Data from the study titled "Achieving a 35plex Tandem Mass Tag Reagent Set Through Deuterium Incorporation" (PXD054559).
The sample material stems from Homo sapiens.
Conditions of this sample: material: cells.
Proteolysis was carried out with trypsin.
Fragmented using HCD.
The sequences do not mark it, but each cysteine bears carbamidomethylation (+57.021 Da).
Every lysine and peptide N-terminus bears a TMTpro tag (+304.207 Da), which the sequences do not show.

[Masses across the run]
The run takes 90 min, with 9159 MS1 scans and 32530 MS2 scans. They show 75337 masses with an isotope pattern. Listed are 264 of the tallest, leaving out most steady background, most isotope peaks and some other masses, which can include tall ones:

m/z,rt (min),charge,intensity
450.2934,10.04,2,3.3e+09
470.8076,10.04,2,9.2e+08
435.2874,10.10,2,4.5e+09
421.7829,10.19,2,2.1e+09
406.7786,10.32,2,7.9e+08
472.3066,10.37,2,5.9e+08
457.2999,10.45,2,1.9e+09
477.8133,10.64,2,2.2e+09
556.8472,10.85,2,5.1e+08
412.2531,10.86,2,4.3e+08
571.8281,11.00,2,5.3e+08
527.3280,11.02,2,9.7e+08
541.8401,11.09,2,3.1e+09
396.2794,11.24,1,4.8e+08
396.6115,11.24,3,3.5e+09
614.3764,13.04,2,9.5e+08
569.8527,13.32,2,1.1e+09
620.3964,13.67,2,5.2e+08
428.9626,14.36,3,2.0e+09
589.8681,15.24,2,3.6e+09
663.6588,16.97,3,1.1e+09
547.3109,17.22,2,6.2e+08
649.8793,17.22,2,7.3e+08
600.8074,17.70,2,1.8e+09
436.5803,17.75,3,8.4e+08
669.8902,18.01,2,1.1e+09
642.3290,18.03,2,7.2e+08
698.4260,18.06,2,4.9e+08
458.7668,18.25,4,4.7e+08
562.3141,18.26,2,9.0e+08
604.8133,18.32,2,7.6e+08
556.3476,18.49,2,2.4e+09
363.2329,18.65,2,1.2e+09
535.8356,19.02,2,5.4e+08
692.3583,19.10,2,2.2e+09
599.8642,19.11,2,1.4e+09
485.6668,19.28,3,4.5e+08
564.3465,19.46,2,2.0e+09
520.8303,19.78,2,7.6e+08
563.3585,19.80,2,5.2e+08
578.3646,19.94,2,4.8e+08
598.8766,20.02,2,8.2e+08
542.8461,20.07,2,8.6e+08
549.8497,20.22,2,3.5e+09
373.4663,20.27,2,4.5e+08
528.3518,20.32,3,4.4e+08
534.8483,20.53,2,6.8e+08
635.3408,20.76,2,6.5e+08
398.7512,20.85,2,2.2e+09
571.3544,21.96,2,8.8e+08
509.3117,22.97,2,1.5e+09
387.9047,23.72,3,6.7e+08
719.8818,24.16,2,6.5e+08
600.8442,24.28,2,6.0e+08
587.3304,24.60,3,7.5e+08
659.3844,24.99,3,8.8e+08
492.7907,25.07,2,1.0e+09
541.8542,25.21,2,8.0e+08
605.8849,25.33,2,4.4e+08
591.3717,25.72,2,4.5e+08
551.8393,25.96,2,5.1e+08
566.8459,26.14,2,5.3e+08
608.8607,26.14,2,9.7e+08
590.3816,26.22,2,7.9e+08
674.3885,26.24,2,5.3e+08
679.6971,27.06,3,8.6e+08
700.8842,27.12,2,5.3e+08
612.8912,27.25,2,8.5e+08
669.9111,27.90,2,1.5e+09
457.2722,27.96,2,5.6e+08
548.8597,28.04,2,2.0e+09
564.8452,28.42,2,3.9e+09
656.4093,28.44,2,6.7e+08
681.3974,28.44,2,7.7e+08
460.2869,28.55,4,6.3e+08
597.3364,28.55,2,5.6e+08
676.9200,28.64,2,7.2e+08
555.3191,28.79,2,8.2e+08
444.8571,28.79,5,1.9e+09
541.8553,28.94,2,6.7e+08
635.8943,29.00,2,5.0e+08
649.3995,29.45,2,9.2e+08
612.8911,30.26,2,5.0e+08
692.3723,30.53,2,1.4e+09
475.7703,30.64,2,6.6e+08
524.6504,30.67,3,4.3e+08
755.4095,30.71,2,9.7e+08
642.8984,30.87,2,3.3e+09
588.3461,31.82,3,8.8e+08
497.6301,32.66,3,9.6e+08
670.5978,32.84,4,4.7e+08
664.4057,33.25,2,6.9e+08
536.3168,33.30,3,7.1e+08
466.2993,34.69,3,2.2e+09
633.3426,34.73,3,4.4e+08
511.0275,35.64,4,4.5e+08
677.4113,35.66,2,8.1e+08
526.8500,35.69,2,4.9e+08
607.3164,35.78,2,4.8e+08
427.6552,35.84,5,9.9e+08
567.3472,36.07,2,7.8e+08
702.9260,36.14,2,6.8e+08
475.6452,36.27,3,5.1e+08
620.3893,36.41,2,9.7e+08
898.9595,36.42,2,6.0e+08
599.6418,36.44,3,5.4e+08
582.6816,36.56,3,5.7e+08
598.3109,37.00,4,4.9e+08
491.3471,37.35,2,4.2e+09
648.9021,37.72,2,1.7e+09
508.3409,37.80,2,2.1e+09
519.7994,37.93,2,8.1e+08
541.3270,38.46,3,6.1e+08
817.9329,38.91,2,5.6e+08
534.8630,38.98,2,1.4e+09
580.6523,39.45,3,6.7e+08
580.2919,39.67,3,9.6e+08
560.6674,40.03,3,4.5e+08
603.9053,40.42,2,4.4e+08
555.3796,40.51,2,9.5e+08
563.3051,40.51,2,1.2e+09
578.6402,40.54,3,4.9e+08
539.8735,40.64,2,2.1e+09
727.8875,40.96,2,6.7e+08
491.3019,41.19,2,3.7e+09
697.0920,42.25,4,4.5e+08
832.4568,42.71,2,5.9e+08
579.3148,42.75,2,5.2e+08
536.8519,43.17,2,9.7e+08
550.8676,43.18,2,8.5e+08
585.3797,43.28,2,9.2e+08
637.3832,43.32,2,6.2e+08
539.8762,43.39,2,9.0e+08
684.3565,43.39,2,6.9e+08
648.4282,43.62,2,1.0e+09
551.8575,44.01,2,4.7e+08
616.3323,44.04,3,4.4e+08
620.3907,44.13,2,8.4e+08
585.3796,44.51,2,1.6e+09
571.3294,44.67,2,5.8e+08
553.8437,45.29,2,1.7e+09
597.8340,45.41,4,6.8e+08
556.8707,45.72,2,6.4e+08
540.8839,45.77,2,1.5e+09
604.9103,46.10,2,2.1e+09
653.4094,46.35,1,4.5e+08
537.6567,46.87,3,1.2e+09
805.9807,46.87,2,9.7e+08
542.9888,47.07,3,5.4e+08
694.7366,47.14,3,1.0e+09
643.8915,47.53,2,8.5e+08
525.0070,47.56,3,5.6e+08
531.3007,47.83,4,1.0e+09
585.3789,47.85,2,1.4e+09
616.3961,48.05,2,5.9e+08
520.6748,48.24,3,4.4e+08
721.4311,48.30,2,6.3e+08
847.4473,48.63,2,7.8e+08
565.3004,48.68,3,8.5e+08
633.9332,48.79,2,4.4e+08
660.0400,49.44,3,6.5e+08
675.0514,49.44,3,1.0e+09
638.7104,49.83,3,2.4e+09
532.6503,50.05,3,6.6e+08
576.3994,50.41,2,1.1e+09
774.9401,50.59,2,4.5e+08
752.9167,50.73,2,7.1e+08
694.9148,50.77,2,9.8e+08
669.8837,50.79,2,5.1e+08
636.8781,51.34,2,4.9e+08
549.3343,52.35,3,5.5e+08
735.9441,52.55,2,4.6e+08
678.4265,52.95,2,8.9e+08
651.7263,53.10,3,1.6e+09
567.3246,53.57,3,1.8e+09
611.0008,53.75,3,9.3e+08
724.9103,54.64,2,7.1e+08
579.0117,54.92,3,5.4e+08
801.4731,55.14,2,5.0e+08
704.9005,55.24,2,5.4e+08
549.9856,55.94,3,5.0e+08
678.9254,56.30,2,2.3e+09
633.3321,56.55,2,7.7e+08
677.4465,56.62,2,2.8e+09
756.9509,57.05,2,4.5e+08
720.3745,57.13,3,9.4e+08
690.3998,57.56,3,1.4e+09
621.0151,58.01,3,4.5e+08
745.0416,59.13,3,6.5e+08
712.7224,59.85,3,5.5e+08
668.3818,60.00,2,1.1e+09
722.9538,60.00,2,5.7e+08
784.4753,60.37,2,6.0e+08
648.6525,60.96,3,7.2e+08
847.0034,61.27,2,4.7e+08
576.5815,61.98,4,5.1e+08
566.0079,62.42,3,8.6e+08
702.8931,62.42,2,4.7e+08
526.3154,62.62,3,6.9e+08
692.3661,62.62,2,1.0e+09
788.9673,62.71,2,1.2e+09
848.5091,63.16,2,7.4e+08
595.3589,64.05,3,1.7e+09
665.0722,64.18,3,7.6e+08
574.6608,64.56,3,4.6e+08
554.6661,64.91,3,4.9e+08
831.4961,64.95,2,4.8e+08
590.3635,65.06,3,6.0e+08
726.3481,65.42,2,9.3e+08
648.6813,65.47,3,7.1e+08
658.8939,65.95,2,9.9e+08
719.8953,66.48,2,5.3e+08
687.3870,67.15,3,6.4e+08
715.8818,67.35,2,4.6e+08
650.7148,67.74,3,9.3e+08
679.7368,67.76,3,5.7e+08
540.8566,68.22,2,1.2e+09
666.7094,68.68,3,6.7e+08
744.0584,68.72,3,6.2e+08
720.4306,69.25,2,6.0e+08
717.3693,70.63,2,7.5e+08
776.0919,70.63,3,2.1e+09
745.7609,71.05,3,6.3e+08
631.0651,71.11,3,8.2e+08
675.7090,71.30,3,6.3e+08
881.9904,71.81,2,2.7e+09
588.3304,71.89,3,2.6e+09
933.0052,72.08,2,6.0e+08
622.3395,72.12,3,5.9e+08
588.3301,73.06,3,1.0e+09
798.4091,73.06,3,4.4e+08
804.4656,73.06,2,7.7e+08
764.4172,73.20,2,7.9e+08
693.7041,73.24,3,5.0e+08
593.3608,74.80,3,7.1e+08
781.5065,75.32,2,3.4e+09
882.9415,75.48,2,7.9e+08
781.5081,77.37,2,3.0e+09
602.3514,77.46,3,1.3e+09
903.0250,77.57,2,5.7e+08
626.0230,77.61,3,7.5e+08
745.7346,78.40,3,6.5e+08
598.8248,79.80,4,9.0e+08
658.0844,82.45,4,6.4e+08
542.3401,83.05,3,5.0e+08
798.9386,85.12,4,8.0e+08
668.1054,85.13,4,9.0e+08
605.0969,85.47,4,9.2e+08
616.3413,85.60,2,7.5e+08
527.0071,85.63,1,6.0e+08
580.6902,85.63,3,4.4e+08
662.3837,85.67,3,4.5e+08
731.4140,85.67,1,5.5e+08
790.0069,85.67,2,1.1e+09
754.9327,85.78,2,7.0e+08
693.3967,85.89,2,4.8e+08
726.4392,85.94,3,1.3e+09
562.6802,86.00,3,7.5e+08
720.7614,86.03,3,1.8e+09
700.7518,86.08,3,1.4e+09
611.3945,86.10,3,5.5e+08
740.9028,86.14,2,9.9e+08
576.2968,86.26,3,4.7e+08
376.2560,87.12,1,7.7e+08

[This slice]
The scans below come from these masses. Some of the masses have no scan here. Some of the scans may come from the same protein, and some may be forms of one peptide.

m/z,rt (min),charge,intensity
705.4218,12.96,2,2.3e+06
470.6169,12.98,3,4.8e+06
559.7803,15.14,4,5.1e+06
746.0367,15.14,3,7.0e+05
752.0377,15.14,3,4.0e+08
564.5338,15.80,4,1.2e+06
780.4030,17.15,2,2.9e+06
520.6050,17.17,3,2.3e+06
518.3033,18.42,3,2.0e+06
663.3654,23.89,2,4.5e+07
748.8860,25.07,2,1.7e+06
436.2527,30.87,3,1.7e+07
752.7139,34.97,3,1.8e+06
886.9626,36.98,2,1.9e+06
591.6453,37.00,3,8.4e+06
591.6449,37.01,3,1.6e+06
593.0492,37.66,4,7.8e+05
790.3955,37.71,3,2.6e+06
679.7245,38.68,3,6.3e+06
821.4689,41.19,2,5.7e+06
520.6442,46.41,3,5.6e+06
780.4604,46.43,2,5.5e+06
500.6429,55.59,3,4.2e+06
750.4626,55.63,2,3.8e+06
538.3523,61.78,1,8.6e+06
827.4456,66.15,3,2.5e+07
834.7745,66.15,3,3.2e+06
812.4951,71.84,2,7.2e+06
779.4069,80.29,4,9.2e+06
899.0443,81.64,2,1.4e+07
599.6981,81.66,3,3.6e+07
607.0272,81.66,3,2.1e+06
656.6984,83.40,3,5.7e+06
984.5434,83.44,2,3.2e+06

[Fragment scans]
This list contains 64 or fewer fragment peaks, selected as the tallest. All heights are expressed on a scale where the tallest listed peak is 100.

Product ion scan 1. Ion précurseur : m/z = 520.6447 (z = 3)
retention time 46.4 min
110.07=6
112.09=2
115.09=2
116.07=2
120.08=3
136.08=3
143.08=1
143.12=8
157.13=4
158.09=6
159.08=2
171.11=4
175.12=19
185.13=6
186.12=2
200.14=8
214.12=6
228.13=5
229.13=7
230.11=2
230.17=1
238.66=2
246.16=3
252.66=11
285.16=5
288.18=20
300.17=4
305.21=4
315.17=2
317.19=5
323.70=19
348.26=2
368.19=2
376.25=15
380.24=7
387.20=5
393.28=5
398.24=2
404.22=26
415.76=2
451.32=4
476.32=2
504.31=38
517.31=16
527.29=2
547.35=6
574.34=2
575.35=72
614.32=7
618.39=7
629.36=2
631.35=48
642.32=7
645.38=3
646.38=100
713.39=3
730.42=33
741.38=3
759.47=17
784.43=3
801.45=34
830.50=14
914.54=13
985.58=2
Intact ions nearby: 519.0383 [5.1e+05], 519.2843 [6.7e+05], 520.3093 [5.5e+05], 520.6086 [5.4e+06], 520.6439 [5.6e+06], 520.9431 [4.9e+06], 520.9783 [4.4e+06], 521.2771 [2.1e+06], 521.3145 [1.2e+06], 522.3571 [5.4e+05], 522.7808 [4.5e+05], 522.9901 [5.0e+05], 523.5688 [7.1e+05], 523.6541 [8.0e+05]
Interpreted peaks: 175.12 y1 +R, 246.16 y2 +A, 317.19 y3 +A, 404.22 y4 +S, 517.31 y5 +I, 631.35 y6 +N, 730.42 y7 +V, 801.45 y8 +A, 914.54 y9 +L, 985.58 y10 +A, 376.25 b1 +A, 504.31 b2 +Q, 575.35 b3 +A, 646.38 b4 +A, 759.47 b5 +L, 830.50 b6 +A, 158.09 y1-NH3, 229.13 y2-NH3, 300.17 y3-NH3, 387.20 y4-NH3, 614.32 y6-NH3, 713.39 y7-NH3, 784.43 y8-NH3, 629.36 b4-NH3, 348.26 a1, 476.32 a2, 547.35 a3, 618.39 a4, 115.09 internal AA-CO, 143.08 internal AA, 143.12 internal AV-CO, 157.13 internal AL-CO, 159.08 internal SA, 171.11 internal AV, 185.13 internal AL, 186.12 internal VN-CO, 200.14 internal NI-CO, 214.12 internal VN, 228.13 internal NI, 230.11 internal SAA, 285.16 internal AVN, 315.17 internal NIS, 398.24 internal LAVN, 112.09 immonium R-NH3, 305.21 tag ion
Best candidate: AQAALAVNISAAR, 99%

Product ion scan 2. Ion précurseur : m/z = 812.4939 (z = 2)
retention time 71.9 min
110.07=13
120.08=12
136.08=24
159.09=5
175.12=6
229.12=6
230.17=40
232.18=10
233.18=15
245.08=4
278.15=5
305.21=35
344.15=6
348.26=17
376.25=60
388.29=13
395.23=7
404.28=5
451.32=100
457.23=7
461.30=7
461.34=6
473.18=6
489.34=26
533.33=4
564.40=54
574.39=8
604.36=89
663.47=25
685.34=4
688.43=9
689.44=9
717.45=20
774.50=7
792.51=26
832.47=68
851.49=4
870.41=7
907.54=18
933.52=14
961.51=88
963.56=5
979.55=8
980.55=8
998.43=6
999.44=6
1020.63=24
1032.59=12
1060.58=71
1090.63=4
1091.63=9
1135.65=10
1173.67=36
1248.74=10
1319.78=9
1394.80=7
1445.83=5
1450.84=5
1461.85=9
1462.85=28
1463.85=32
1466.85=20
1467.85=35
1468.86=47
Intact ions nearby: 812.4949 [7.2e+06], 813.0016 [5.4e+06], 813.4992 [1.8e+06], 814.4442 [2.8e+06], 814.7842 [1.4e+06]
Interpreted peaks: 451.32 y1 +K, 564.40 y2 +I, 663.47 y3 +V, 792.51 y4 +E, 907.54 y5 +D, 1020.63 y6 +L, 1135.65 y7 +D, 1248.74 y8 +L, 376.25 b1 +A, 489.34 b2 +L, 604.36 b3 +D, 717.45 b4 +L, 832.47 b5 +D, 961.51 b6 +E, 1060.58 b7 +V, 1173.67 b8 +I, 774.50 y4-H2O, 348.26 a1, 461.34 a2, 933.52 a6, 1032.59 a7, 229.12 internal LD, 245.08 internal DE, 344.15 internal DLD, 457.23 internal LDLD, 305.21 tag ion
Best candidate: ALDLDEVIK, 99%

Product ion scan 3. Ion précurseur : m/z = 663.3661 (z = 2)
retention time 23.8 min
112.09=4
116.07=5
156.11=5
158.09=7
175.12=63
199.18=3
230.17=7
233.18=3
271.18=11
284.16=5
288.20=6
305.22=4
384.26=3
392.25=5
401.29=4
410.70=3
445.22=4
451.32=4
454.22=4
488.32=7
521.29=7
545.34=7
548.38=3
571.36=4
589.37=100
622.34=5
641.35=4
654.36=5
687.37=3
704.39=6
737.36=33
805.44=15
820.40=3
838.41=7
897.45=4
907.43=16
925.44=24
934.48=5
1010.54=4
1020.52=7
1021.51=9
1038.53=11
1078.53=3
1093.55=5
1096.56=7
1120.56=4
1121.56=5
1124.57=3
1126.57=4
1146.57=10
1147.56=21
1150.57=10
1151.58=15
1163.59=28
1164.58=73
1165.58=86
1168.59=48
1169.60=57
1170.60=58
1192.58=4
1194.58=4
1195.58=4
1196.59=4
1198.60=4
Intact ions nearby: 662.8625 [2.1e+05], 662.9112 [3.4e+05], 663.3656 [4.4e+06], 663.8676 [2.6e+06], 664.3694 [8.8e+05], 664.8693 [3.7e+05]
Interpreted peaks: 175.12 y1 +R, 288.20 y2 +I, 401.29 y3 +L, 488.32 y4 +S, 589.37 y5 +T, 704.39 y6 +D, 805.44 y7 +T, 934.48 y8 +E, 392.25 b1 +S, 521.29 b2 +E, 622.34 b3 +T, 737.36 b4 +D, 838.41 b5 +T, 925.44 b6 +S, 1038.53 b7 +L, 158.09 y1-NH3, 271.18 y2-NH3, 384.26 y3-NH3, 571.36 y5-H2O, 687.37 y6-NH3, 820.40 b5-H2O, 907.43 b6-H2O, 1020.52 b7-H2O, 897.45 a6, 1010.54 a7, 654.36 parent-H2O++, 112.09 immonium R-NH3, 305.22 tag ion
Best candidate: SETDTSLIR, 99%

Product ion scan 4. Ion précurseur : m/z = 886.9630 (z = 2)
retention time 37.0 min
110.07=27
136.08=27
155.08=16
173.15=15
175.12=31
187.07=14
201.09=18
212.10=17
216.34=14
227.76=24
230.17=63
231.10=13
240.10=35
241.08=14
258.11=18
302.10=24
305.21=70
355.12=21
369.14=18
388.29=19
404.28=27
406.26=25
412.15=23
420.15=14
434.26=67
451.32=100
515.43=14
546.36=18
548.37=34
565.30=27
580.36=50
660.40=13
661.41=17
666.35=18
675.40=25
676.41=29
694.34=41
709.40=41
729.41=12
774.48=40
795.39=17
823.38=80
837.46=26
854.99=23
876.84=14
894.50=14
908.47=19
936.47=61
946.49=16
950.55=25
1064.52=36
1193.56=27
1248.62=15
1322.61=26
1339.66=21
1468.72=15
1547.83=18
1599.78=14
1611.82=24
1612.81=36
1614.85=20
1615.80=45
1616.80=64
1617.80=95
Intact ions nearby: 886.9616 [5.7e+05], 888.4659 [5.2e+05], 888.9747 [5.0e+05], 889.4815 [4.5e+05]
Interpreted peaks: 451.32 y1 +K, 580.36 y2 +E, 709.40 y3 +E, 837.46 y4 +Q, 950.55 y5 +L, 1339.66 y8 +MEE, 434.26 b1 +E, 565.30 b2 +M, 694.34 b3 +E, 823.38 b4 +E, 936.47 b5 +L, 1064.52 b6 +Q, 1193.56 b7 +E, 1322.61 b8 +E, 406.26 a1, 666.35 a3, 795.39 a4, 908.47 a5, 305.21 tag ion
Best candidate: EMEELQEEK, 99%

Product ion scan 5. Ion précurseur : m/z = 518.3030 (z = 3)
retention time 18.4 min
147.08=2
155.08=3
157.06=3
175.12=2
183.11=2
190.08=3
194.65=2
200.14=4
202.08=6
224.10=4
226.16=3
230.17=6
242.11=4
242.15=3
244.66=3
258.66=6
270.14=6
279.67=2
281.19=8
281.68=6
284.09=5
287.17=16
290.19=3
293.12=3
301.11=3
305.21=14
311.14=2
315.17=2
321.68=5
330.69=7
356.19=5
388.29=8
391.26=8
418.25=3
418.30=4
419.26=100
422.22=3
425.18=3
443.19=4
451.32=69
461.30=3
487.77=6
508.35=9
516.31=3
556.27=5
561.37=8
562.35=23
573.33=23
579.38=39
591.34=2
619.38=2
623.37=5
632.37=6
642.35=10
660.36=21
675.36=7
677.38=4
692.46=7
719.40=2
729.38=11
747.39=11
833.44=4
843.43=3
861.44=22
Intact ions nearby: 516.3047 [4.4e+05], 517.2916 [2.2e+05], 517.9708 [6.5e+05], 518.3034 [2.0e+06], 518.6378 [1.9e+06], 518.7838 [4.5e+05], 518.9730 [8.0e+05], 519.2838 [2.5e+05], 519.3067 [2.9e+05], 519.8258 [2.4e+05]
Interpreted peaks: 451.32 y1 +K, 226.16 y1++, 579.38 y2 +Q, 290.19 y2++, 692.46 y3 +L, 419.26 b1 +N, 516.31 b2 +P, 573.33 b3 +G, 660.36 b4 +S, 747.39 b5 +S, 861.44 b6 +N, 561.37 y2-H2O, 562.35 y2-NH3, 281.68 y2-NH3++, 642.35 b4-H2O, 729.38 b5-H2O, 843.43 b6-H2O, 391.26 a1, 632.37 a4, 719.40 a5, 833.44 a6, 155.08 internal PG, 202.08 internal SN, 224.10 internal PGS-H2O, 242.11 internal PGS, 242.15 internal LQ, 315.17 internal SNL, 356.19 internal NLQ, 443.19 internal PGSSN, 305.21 tag ion
Best candidate: NPGSSNLQK, 99%

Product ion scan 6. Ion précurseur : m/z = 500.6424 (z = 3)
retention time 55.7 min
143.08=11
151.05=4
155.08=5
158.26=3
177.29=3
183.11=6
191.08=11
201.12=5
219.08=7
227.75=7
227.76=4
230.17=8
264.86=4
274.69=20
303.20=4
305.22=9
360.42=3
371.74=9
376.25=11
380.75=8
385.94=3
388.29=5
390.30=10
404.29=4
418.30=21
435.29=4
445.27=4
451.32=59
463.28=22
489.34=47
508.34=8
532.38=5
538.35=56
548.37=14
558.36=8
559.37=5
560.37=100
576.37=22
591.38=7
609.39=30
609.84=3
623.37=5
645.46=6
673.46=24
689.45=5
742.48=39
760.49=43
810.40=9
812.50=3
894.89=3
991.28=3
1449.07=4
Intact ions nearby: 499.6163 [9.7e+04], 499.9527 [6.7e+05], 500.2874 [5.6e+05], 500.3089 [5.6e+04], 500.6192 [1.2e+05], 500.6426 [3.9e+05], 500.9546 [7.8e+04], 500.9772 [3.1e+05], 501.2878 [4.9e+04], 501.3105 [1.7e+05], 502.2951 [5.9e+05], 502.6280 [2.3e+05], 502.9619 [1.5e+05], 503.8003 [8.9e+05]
Interpreted peaks: 451.32 y1 +K, 538.35 y2 +S, 609.39 y3 +A, 418.30 b1 +I, 489.34 b2 +A, 560.37 b3 +A, 673.46 b4 +I, 760.49 b5 +S, 591.38 y3-H2O, 742.48 b5-H2O, 390.30 a1, 532.38 a3, 645.46 a4, 143.08 internal AA, 183.11 internal IS-H2O, 191.08 internal SM-CO, 201.12 internal IS, 219.08 internal SM, 305.22 tag ion
Best candidate: IAAISMASK, 99%

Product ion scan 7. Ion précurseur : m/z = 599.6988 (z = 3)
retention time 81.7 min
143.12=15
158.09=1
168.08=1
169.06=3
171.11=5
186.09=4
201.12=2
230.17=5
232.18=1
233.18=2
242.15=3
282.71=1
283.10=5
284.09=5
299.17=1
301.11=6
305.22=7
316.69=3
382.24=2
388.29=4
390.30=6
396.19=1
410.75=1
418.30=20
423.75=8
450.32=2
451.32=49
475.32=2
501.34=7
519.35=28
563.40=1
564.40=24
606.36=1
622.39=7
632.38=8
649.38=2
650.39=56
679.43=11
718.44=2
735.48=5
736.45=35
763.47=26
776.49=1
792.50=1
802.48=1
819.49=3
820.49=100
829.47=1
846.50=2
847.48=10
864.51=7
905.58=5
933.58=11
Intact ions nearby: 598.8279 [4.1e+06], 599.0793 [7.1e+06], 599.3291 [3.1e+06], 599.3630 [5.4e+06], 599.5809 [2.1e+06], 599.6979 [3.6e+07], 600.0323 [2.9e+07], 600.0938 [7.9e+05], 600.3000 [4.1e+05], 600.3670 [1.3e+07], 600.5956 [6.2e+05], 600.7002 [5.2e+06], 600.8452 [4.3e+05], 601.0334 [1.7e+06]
Interpreted peaks: 451.32 y1 +K, 564.40 y2 +L, 282.71 y2++, 679.43 y3 +D, 736.45 y4 +G, 864.51 y5 +Q, 418.30 b1 +I, 519.35 b2 +T, 650.39 b3 +M, 763.47 b4 +L, 820.49 b5 +G, 933.58 b6 +I, 718.44 y4-H2O, 846.50 y5-H2O, 847.48 y5-NH3, 423.75 y5-H2O++, 501.34 b2-H2O, 632.38 b3-H2O, 802.48 b5-H2O, 390.30 a1, 622.39 a3, 735.48 a4, 792.50 a5, 905.58 a6, 143.12 internal LG-CO, 158.09 internal QG-CO, 171.11 internal LG, 186.09 internal QG, 242.15 internal IQ, 299.17 internal GIQ, 301.11 internal QGD, 305.22 tag ion
Best candidate: ITMLGIQGDLK, 99%

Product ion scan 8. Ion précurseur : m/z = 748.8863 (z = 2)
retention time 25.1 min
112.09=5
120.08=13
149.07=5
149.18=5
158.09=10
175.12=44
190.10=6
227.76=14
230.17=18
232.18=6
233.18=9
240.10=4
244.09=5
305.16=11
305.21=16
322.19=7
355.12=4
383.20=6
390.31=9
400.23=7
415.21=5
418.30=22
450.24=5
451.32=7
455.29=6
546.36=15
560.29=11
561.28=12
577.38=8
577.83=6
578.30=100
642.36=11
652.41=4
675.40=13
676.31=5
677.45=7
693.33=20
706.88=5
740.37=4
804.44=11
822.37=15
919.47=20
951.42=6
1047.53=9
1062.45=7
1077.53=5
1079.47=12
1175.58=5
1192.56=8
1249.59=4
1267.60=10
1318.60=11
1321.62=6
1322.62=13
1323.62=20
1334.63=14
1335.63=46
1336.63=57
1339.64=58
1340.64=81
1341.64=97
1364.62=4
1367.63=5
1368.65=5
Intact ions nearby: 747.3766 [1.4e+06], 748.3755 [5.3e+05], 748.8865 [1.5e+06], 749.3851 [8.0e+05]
Interpreted peaks: 175.12 y1 +R, 322.19 y2 +F, 450.24 y3 +Q, 578.30 y4 +Q, 693.33 y5 +D, 822.37 y6 +E, 951.42 y7 +E, 1079.47 y8 +Q, 418.30 b1 +L, 546.36 b2 +Q, 675.40 b3 +E, 804.44 b4 +E, 919.47 b5 +D, 1047.53 b6 +Q, 1175.58 b7 +Q, 158.09 y1-NH3, 305.16 y2-NH3, 560.29 y4-H2O, 561.28 y4-NH3, 676.31 y5-NH3, 1062.45 y8-NH3, 390.31 a1, 740.37 parent-NH3++, 112.09 immonium R-NH3, 120.08 immonium F, 305.21 tag ion
Best candidate: LQEEDQQFR, 99%

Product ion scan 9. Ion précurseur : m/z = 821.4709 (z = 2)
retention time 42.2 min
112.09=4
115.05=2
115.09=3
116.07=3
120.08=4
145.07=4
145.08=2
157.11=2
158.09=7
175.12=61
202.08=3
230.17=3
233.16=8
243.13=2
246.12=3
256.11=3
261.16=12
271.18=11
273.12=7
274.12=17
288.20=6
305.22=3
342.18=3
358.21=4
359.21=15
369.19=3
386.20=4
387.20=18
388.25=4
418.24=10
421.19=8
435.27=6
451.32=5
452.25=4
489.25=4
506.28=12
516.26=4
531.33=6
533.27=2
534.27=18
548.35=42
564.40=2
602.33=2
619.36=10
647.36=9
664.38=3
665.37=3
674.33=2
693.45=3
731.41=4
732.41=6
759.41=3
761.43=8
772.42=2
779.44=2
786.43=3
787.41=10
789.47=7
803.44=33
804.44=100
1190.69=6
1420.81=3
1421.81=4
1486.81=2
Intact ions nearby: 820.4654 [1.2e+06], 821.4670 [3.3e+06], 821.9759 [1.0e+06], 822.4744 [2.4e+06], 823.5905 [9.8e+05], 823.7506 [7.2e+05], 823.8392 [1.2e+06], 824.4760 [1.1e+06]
Interpreted peaks: 451.32 y1 +K, 564.40 y2 +I, 693.45 y3 +E, 1190.69 y8, 452.25 b1 +M(+15.99), 772.42 b5-CH4SO, 789.47 parent-CH4SO++, 305.22 tag ion
Best candidate: M(+15.99)PTGEIEIK, 65% or M(+15.99)ERKNPSR, 10%
More than one sequence is compatible with the scan.

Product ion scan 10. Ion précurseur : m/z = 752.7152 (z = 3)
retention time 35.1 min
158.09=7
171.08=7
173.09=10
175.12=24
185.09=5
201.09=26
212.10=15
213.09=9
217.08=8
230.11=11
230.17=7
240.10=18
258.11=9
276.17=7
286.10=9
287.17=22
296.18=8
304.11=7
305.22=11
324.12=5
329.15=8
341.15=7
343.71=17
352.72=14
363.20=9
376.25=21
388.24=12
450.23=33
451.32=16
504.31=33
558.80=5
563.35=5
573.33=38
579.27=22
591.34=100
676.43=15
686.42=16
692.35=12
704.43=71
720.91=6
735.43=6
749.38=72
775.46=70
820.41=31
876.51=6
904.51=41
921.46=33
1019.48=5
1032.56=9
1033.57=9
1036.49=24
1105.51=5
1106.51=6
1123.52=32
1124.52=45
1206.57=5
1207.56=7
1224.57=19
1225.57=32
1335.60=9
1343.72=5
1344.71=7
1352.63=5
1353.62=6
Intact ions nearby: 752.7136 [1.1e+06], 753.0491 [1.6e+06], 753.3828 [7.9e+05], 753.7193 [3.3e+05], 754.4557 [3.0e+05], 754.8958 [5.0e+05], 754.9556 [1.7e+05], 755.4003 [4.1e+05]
Interpreted peaks: 175.12 y1 +R, 276.17 y2 +T, 363.20 y3 +S, 450.23 y4 +S, 579.27 y5 +E, 692.35 y6 +L, 749.38 y7 +G, 820.41 y8 +A, 921.46 y9 +T, 1036.49 y10 +D, 1123.52 y11 +S, 1224.57 y12 +T, 1352.63 y13 +Q, 376.25 b1 +A, 504.31 b2 +Q, 591.34 b3 +S, 704.43 b4 +L, 775.46 b5 +A, 904.51 b6 +E, 1032.56 b7 +Q, 158.09 y1-NH3, 1105.51 y11-H2O, 1206.57 y12-H2O, 1335.60 y13-NH3, 573.33 b3-H2O, 686.42 b4-H2O, 563.35 a3, 676.43 a4, 876.51 a6, 173.09 internal TA, 201.09 internal AE, 212.10 internal QT-H2O, 217.08 internal DT, 230.11 internal QT, 240.10 internal EQ-H2O, 258.11 internal EQ, 286.10 internal TSD-H2O, 304.11 internal TSD, 329.15 internal AEQ, 305.22 tag ion, 1033.57 b7 isotope, 1106.51 y11-H2O isotope, 1353.62 y13 isotope
Best candidate: AQSLAEQTSDTAGLESSTR, 99%

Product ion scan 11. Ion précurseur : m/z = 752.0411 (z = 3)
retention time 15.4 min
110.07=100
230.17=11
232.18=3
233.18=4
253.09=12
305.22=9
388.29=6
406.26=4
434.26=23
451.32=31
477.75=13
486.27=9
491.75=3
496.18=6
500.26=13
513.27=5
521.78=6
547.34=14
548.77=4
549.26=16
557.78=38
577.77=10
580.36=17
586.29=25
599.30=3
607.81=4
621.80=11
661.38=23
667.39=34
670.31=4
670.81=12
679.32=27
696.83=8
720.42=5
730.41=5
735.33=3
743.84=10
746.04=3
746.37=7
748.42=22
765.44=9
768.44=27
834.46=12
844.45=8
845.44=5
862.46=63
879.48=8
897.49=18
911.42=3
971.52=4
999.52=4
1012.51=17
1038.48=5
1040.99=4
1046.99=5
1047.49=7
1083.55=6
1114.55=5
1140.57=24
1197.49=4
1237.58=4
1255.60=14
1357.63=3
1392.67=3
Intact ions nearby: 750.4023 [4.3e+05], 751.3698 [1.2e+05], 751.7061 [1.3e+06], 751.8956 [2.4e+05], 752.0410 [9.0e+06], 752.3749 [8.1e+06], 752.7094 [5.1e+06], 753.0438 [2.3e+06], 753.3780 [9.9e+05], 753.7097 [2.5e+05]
Interpreted peaks: 451.32 y1 +K, 580.36 y2 +E, 667.39 y3 +S, 768.44 y4 +T, 897.49 y5 +E, 1012.51 y6 +D, 1083.55 y7 +A, 1140.57 y8 +G, 1255.60 y9 +D, 1392.67 y10 +H, 696.83 y10++, 434.26 b1 +E, 547.34 b2 +L, 661.38 b3 +N, 748.42 b4 +S, 862.46 b5 +N, 999.52 b6 +H, 500.26 b6++, 1114.55 b7 +D, 557.78 b7++, 586.29 b8++ +G, 621.80 b9++ +A, 1357.63 b10 +D, 679.32 b10++, 743.84 b11++ +E, 879.48 y5-H2O, 1237.58 y9-H2O, 730.41 b4-H2O, 844.45 b5-H2O, 491.75 b6-NH3++, 548.77 b7-H2O++, 549.26 b7-NH3++, 577.77 b8-NH3++, 670.31 b10-H2O++, 670.81 b10-NH3++, 735.33 b11-NH3++, 406.26 a1, 720.42 a4, 834.46 a5, 971.52 a6, 746.04 parent-H2O+++, 746.37 parent-NH3+++, 253.09 internal HD, 110.07 immonium H, 305.22 tag ion
Best candidate: ELNSNHDGADETSEK, 99%

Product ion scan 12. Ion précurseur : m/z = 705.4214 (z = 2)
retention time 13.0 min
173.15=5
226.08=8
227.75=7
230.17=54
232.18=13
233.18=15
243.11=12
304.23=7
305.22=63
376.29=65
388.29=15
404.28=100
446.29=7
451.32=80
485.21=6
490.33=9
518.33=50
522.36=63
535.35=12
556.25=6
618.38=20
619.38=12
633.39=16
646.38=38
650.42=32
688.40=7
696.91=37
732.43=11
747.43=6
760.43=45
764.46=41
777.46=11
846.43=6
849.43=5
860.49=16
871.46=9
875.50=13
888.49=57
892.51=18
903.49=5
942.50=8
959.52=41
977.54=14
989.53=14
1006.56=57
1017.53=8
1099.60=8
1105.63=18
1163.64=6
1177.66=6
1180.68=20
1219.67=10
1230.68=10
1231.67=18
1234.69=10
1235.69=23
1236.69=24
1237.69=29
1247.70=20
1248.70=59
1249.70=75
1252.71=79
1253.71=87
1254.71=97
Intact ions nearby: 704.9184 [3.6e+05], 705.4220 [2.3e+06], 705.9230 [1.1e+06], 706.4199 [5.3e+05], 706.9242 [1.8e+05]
Interpreted peaks: 451.32 y1 +K, 522.36 y2 +A, 650.42 y3 +Q, 764.46 y4 +N, 892.51 y5 +Q, 1006.56 y6 +N, 404.28 b1 +V, 518.33 b2 +N, 646.38 b3 +Q, 760.43 b4 +N, 888.49 b5 +Q, 959.52 b6 +A, 633.39 y3-NH3, 747.43 y4-NH3, 875.50 y5-NH3, 989.53 y6-NH3, 871.46 b5-NH3, 942.50 b6-NH3, 376.29 a1, 490.33 a2, 618.38 a3, 732.43 a4, 860.49 a5, 696.91 parent-NH3++, 243.11 internal NQ, 485.21 internal NQNQ, 305.22 tag ion
Best candidate: VNQNQAK, 99%

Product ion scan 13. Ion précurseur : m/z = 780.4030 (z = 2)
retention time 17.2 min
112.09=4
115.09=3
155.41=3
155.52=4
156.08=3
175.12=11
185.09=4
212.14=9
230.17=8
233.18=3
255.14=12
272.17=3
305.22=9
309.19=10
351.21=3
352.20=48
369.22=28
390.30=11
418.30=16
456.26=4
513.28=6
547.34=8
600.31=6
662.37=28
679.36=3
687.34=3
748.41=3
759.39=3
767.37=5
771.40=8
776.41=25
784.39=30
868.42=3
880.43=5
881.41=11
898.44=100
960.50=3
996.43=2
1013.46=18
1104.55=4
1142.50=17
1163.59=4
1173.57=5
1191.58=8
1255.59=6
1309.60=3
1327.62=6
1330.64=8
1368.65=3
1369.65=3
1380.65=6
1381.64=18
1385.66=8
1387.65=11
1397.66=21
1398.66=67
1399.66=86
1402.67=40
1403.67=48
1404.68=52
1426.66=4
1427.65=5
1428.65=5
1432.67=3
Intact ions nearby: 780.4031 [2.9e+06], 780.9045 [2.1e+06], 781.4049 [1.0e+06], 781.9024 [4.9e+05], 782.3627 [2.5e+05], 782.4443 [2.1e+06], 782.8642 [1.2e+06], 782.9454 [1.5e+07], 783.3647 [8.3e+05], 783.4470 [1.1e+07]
Interpreted peaks: 175.12 y1 +R, 272.17 y2 +P, 369.22 y3 +P, 456.26 y4 +S, 513.28 y5 +G, 600.31 y6 +S, 687.34 y7 +S, 784.39 y8 +P, 898.44 y9 +N, 1013.46 y10 +D, 1142.50 y11 +E, 418.30 b1 +L, 547.34 b2 +E, 662.37 b3 +D, 776.41 b4 +N, 960.50 b6 +PS, 1104.55 b8 +SG, 1191.58 b9 +S, 255.14 y2-NH3, 351.21 y3-H2O, 352.20 y3-NH3, 767.37 y8-NH3, 880.43 y9-H2O, 881.41 y9-NH3, 996.43 y10-NH3, 759.39 b4-NH3, 1173.57 b9-H2O, 1368.65 b11-NH3, 390.30 a1, 748.41 a4, 1163.59 a9, 771.40 parent-H2O++, 185.09 internal PS, 112.09 immonium R-NH3, 305.22 tag ion, 1369.65 b11-NH3 isotope
Best candidate: LEDNPSSGSPPR, 99%

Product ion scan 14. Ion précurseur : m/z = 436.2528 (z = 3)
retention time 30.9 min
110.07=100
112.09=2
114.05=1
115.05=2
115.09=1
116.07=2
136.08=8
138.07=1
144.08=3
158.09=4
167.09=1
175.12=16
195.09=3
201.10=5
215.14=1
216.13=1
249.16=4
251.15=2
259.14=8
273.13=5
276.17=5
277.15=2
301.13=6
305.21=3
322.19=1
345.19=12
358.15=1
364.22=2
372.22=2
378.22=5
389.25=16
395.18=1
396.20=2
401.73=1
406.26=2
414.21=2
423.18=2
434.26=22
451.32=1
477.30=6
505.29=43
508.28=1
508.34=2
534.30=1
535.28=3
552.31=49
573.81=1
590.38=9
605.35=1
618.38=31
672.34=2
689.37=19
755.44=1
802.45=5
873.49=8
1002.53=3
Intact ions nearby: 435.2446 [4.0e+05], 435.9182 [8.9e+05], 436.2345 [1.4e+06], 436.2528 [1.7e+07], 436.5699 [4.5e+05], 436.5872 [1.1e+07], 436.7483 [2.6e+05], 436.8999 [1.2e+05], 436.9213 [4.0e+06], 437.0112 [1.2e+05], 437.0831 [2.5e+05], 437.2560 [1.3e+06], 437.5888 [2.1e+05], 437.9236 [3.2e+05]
Interpreted peaks: 175.12 y1 +R, 276.17 y2 +T, 389.25 y3 +L, 552.31 y4 +Y, 689.37 y5 +H, 345.19 y5++, 802.45 y6 +L, 401.73 y6++, 873.49 y7 +A, 434.26 b1 +E, 505.29 b2 +A, 618.38 b3 +L, 755.44 b4 +H, 378.22 b4++, 158.09 y1-NH3, 259.14 y2-NH3, 372.22 y3-NH3, 534.30 y4-H2O, 535.28 y4-NH3, 672.34 y5-NH3, 406.26 a1, 477.30 a2, 590.38 a3, 215.14 internal LT, 249.16 internal YL-CO, 251.15 internal LH, 273.13 internal HY-CO, 277.15 internal YL, 301.13 internal HY, 322.19 internal ALH, 414.21 internal LHY, 110.07 immonium H, 112.09 immonium R-NH3, 136.08 immonium Y, 305.21 tag ion
Best candidate: EALHYLTR, 99%

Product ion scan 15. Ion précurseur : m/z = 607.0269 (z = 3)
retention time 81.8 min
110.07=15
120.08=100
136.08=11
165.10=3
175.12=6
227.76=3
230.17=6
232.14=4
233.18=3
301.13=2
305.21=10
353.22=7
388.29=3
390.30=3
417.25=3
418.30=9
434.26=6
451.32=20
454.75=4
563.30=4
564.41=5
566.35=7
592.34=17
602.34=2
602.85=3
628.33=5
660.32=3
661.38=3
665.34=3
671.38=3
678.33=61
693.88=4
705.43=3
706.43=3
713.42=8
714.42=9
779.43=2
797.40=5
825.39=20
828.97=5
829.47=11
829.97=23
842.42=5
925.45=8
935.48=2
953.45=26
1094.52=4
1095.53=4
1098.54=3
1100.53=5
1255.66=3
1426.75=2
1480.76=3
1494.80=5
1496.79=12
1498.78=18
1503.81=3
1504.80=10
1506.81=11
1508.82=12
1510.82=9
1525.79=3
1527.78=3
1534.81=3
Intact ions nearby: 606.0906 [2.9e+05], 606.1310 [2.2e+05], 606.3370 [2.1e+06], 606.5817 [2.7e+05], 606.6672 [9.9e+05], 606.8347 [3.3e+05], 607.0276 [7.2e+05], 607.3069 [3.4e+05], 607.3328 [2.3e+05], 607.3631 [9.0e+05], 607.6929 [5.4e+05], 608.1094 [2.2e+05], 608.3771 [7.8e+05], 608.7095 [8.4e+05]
Interpreted peaks: none made
Best candidate: no confident match

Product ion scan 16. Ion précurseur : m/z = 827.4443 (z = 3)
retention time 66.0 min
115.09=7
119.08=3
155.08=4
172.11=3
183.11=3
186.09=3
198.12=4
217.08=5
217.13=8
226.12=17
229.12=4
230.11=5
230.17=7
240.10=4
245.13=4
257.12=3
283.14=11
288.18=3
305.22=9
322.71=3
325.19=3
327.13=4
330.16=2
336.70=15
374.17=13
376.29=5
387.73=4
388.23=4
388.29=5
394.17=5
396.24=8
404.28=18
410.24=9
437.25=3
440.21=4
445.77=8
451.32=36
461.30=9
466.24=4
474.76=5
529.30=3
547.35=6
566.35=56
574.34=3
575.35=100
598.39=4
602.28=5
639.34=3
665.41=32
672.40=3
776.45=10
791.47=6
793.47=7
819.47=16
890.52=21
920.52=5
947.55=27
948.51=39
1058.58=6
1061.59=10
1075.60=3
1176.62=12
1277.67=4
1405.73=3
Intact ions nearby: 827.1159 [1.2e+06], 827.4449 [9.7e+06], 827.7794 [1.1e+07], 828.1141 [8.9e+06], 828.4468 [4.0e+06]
Interpreted peaks: 451.32 y1 +K, 566.35 y2 +D, 665.41 y3 +V, 793.47 y4 +Q, 890.52 y5 +P, 445.77 y5++, 947.55 y6 +G, 1075.60 y7 +Q, 404.28 b1 +V, 461.30 b2 +G, 575.35 b3 +N, 672.40 b4 +P, 819.47 b5 +F, 948.51 b6 +E, 1061.59 b7 +L, 1176.62 b8 +D, 1277.67 b9 +T, 1405.73 b10 +Q, 776.45 y4-NH3, 388.23 y4-H2O++, 437.25 y5-NH3++, 1058.58 y7-NH3, 529.30 y7-H2O++, 376.29 a1, 547.35 a3, 791.47 a5, 920.52 a6, 155.08 internal GP, 186.09 internal QG, 198.12 internal PQ-CO, 217.08 internal DT, 217.13 internal PF-CO, 226.12 internal PQ, 229.12 internal LD, 230.11 internal TQ, 245.13 internal PF, 257.12 internal QQ, 283.14 internal QGP, 325.19 internal PQV, 330.16 internal LDT, 374.17 internal PFE, 440.21 internal PQVD, 602.28 internal PFELD, 305.22 tag ion
Best candidate: VGNPFELDTQQGPQVDK, 99%

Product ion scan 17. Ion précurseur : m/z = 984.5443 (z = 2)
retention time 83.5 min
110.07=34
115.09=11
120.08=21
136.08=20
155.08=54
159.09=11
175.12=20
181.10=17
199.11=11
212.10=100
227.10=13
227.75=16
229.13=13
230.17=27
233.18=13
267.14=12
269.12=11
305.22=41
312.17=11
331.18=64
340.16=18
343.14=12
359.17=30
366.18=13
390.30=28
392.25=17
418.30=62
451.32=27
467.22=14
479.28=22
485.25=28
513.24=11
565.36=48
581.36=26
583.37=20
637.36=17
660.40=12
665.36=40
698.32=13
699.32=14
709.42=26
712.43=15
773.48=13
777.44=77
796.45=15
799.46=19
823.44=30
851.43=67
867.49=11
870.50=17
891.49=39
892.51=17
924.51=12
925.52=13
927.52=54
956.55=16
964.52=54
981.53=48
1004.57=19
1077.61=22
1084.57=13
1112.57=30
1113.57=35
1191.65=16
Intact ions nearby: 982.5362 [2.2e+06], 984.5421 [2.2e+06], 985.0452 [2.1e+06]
Interpreted peaks: 451.32 y1 +K, 565.36 y3 +GG, 777.44 y5 +PD, 891.49 y6 +N, 1004.57 y7 +I, 392.25 b1 +S, 479.28 b2 +S, 665.36 b3 +W, 851.43 b4 +W, 964.52 b5 +I, 1077.61 b6 +I, 1191.65 b7 +N, 637.36 a3, 823.44 a4, 159.09 immonium W, 305.22 tag ion
Best candidate: SSWWIINPDGGK, 99%

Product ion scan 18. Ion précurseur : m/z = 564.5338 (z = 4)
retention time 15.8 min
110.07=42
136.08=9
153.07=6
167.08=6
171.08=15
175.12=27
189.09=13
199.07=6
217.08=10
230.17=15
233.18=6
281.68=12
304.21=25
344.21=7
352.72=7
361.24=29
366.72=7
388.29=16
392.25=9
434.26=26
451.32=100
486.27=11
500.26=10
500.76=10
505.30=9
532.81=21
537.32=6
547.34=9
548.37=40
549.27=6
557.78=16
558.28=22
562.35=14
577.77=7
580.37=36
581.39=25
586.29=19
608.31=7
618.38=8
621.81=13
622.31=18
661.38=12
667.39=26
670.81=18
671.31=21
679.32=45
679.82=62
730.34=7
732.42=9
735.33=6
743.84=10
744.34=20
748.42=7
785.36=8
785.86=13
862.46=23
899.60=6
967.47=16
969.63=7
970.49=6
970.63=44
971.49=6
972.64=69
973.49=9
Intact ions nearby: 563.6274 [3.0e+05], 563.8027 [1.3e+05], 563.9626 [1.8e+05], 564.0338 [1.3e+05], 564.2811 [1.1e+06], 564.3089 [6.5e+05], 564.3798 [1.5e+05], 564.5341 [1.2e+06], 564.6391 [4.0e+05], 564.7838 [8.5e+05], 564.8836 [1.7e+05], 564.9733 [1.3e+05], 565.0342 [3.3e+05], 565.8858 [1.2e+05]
Interpreted peaks: 451.32 y1 +K, 580.37 y2 +E, 667.39 y3 +S, 434.26 b1 +E, 547.34 b2 +L, 661.38 b3 +N, 748.42 b4 +S, 862.46 b5 +N, 500.26 b6++ +H, 557.78 b7++ +D, 586.29 b8++ +G, 621.81 b9++ +A, 679.32 b10++ +D, 743.84 b11++ +E, 562.35 y2-H2O, 281.68 y2-H2O++, 549.27 b7-NH3++, 577.77 b8-NH3++, 670.81 b10-NH3++, 735.33 b11-NH3++, 785.36 b12-H2O++, 171.08 internal TS-H2O, 189.09 internal TS, 199.07 internal SE-H2O, 217.08 internal SE, 110.07 immonium H, 500.76 b6++ isotope, 558.28 b7++ isotope, 622.31 b9++ isotope, 671.31 b10-NH3++ isotope, 679.82 b10++ isotope, 744.34 b11++ isotope, 785.86 b12-H2O++ isotope
Best candidate: ELNSNHDGADETSEK at M+1, 99%

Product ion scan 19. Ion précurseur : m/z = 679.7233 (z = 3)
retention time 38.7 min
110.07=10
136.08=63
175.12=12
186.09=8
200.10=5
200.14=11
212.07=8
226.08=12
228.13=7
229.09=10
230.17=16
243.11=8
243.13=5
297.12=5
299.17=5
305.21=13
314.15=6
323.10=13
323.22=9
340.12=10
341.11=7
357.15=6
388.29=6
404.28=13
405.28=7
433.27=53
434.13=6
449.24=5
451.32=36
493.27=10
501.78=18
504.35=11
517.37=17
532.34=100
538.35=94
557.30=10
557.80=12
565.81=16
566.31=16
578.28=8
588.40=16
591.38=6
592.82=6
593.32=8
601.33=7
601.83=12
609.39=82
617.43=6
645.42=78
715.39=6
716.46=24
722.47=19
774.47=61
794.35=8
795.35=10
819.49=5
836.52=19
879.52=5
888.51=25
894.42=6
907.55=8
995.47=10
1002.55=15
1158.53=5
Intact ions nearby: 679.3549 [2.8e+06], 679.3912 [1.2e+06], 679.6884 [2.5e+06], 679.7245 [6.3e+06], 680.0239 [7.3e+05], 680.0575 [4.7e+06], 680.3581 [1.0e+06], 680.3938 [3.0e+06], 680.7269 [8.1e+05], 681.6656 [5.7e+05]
Interpreted peaks: 451.32 y1 +K, 538.35 y2 +S, 609.39 y3 +A, 722.47 y4 +L, 836.52 y5 +N, 907.55 y6 +A, 433.27 b1 +Q, 532.34 b2 +V, 645.42 b3 +L, 774.47 b4 +E, 888.51 b5 +N, 1002.55 b6 +N, 591.38 y3-H2O, 819.49 y5-NH3, 405.28 a1, 504.35 a2, 617.43 a3, 186.09 internal AN, 200.10 internal QA, 200.14 internal NL-CO, 228.13 internal NL, 229.09 internal NN, 243.11 internal NQ, 243.13 internal LE, 299.17 internal ANL, 314.15 internal NQA, 357.15 internal NNQ, 305.21 tag ion
Best candidate: QVLENNQANLASK, 99%

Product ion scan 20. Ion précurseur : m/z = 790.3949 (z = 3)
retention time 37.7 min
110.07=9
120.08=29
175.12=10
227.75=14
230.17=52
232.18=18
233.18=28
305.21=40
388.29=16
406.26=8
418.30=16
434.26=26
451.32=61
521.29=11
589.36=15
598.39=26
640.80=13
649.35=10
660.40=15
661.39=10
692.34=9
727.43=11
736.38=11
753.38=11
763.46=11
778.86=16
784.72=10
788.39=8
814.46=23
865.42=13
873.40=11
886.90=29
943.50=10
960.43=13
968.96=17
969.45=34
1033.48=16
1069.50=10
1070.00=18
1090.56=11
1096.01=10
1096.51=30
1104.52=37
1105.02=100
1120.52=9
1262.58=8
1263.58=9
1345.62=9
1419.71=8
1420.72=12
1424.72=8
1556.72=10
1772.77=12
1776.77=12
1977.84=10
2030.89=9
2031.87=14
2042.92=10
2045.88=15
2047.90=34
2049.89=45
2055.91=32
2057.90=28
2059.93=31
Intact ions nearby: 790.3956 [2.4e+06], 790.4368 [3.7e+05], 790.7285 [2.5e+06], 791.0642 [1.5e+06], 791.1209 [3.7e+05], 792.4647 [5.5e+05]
Interpreted peaks: 451.32 y1 +K, 598.39 y2 +F, 727.43 y3 +E, 814.46 y4 +S, 943.50 y5 +E, 1090.56 y6 +F, 434.26 b1 +E, 521.29 b2 +S, 649.35 b3 +Q, 736.38 b4 +S, 865.42 b5 +E, 1262.58 b8-NH3, 406.26 a1, 784.72 parent-NH3+++, 120.08 immonium F, 305.21 tag ion, 1263.58 b8-NH3 isotope
Best candidate: ESQSEREEFESEFK, 99%

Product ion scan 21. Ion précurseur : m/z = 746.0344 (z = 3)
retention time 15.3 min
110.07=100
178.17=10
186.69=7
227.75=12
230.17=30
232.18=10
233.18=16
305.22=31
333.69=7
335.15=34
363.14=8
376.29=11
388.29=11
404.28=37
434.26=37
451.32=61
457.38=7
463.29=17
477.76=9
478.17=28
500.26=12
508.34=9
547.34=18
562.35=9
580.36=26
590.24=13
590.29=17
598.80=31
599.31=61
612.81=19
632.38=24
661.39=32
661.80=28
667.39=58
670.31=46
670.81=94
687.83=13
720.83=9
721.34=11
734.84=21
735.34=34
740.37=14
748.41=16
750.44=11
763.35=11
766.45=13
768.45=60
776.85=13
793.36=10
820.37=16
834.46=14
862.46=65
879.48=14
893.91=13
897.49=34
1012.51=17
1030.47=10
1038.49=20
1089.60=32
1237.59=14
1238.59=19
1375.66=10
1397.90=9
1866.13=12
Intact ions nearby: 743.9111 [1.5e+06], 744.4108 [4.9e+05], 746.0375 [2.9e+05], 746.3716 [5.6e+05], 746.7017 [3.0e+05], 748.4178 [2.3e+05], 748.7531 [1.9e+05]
Compared with scan 11, the neutral mass is about 18.02 Da lighter. Shared peaks include scan 11's b5, b6++, y1, y2, y3, y4, y5 and y6. Moved by the same mass, divided by the ion's charge: that scan's b9++ to 612.81, b10++ to 670.31, b11++ to 734.84, y9 to 1237.59, y10++ to 687.83.
Interpreted peaks: 451.32 y1 +K, 580.36 y2 +E, 667.39 y3 +S, 768.45 y4 +T, 897.49 y5 +E, 1012.51 y6 +D, 1237.59 y9 +D(-18.01)GA, 687.83 y10++ +H, 434.26 b1 +E, 547.34 b2 +L, 661.39 b3 +N, 748.41 b4 +S, 862.46 b5 +N, 500.26 b6++ +H, 612.81 b9++ +D(-18.01)GA, 670.31 b10++ +D, 734.84 b11++ +E, 562.35 y2-H2O, 750.44 y4-H2O, 879.48 y5-H2O, 661.80 b10-NH3++, 776.85 b12-NH3++, 820.37 b13-NH3++, 834.46 a5, 740.37 parent-NH3+++, 363.14 internal HD(-18.01)GA, 110.07 immonium H, 305.22 tag ion, 735.34 b11++ isotope, 1238.59 y9 isotope
Best candidate: ELNSNHD(-18.01)GADETSEK, 85%

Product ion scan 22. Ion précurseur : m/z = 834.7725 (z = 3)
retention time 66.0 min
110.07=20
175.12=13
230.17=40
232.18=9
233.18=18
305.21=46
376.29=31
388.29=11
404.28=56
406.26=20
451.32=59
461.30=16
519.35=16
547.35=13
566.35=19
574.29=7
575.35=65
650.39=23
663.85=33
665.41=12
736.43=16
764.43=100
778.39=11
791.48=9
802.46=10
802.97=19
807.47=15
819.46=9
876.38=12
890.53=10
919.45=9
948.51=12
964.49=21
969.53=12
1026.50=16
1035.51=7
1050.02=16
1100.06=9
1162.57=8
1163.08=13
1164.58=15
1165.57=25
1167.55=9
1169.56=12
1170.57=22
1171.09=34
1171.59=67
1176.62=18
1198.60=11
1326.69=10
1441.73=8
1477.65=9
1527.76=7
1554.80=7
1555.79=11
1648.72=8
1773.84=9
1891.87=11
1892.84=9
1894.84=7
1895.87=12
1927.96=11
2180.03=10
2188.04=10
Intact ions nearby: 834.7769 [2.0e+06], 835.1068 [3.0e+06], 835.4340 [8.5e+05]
Interpreted peaks: none made
Best candidate: unassigned

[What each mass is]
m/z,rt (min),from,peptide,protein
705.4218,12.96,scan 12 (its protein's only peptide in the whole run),VNQNQAK,NSDHL (rests on one peptide)
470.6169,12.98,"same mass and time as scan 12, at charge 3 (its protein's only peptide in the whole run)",VNQNQAK,NSDHL (rests on one peptide)
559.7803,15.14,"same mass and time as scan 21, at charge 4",ELNSNHD(-18.01)GADETSEK,SET
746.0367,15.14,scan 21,ELNSNHD(-18.01)GADETSEK,SET
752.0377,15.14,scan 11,ELNSNHDGADETSEK,SET
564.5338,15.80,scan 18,ELNSNHDGADETSEK at M+1,SET
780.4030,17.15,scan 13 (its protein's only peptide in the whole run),LEDNPSSGSPPR,CTDSPL2 (rests on one peptide)
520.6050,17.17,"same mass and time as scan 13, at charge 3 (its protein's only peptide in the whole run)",LEDNPSSGSPPR,CTDSPL2 (rests on one peptide)
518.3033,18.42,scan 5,NPGSSNLQK,NFX1
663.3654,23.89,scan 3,SETDTSLIR,CCT6A
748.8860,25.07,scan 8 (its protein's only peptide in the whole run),LQEEDQQFR,GRB10 (rests on one peptide)
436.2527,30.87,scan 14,EALHYLTR,SET (or a close relative)
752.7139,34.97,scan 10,AQSLAEQTSDTAGLESSTR,NFX1
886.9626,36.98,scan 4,EMEELQEEK,ZEB1
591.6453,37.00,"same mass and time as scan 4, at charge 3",EMEELQEEK,ZEB1
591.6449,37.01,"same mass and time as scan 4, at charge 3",EMEELQEEK,ZEB1
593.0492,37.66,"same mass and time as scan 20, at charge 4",ESQSEREEFESEFK,CDC42BPA
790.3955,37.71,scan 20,ESQSEREEFESEFK,CDC42BPA
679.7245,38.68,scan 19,QVLENNQANLASK,ZEB1
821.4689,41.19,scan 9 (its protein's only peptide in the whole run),M(+15.99)PTGEIEIK (uncertain),"DARS2, if the peptide is right (rests on one peptide)"
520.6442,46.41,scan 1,AQAALAVNISAAR,CCT6A
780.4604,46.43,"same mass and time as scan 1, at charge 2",AQAALAVNISAAR,CCT6A
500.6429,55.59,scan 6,IAAISMASK,NFX1
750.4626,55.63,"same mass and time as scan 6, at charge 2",IAAISMASK,NFX1
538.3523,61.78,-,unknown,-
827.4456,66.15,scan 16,VGNPFELDTQQGPQVDK,ALDH1B1
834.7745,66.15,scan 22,unknown,-
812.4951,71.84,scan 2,ALDLDEVIK,ALDH1B1
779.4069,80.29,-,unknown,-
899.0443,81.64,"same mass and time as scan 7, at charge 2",ITMLGIQGDLK,FUCA1
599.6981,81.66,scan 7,ITMLGIQGDLK,FUCA1
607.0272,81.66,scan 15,unknown,-
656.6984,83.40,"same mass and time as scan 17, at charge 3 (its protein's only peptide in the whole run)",SSWWIINPDGGK,FOXO3 (rests on one peptide)
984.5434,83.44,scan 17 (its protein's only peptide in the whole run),SSWWIINPDGGK,FOXO3 (rests on one peptide)

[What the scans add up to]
- Scans 1 and 3: 2 peptides of T-complex protein 1 subunit zeta (CCT6A, P40227). These scans cover residues 16-28 and 200-208 of its 531 residues.
- Scans 2 and 16: 2 peptides of Aldehyde dehydrogenase X, mitochondrial (ALDH1B1, P30837). These scans cover residues 136-144 and 348-364 of its 517 residues.
- Scans 4 and 19: 2 peptides of Zinc finger E-box-binding homeobox 1 (ZEB1, P37275). These scans cover residues 427-439 and 1046-1054 of its 1124 residues.
- Scans 5, 6 and 10: 3 peptides of Transcriptional repressor NF-X1 (NFX1, Q12986). These scans cover residues 121-139, 911-919 and 1098-1106 of its 1120 residues.
- Scans 11, 14, 18 and 21: 2 peptides of Isoform 2 of Protein SET (SET, Q01105-2). These scans cover residues 12-26 and 102-109 of its 277 residues. 1 of the peptides could also come from a close relative.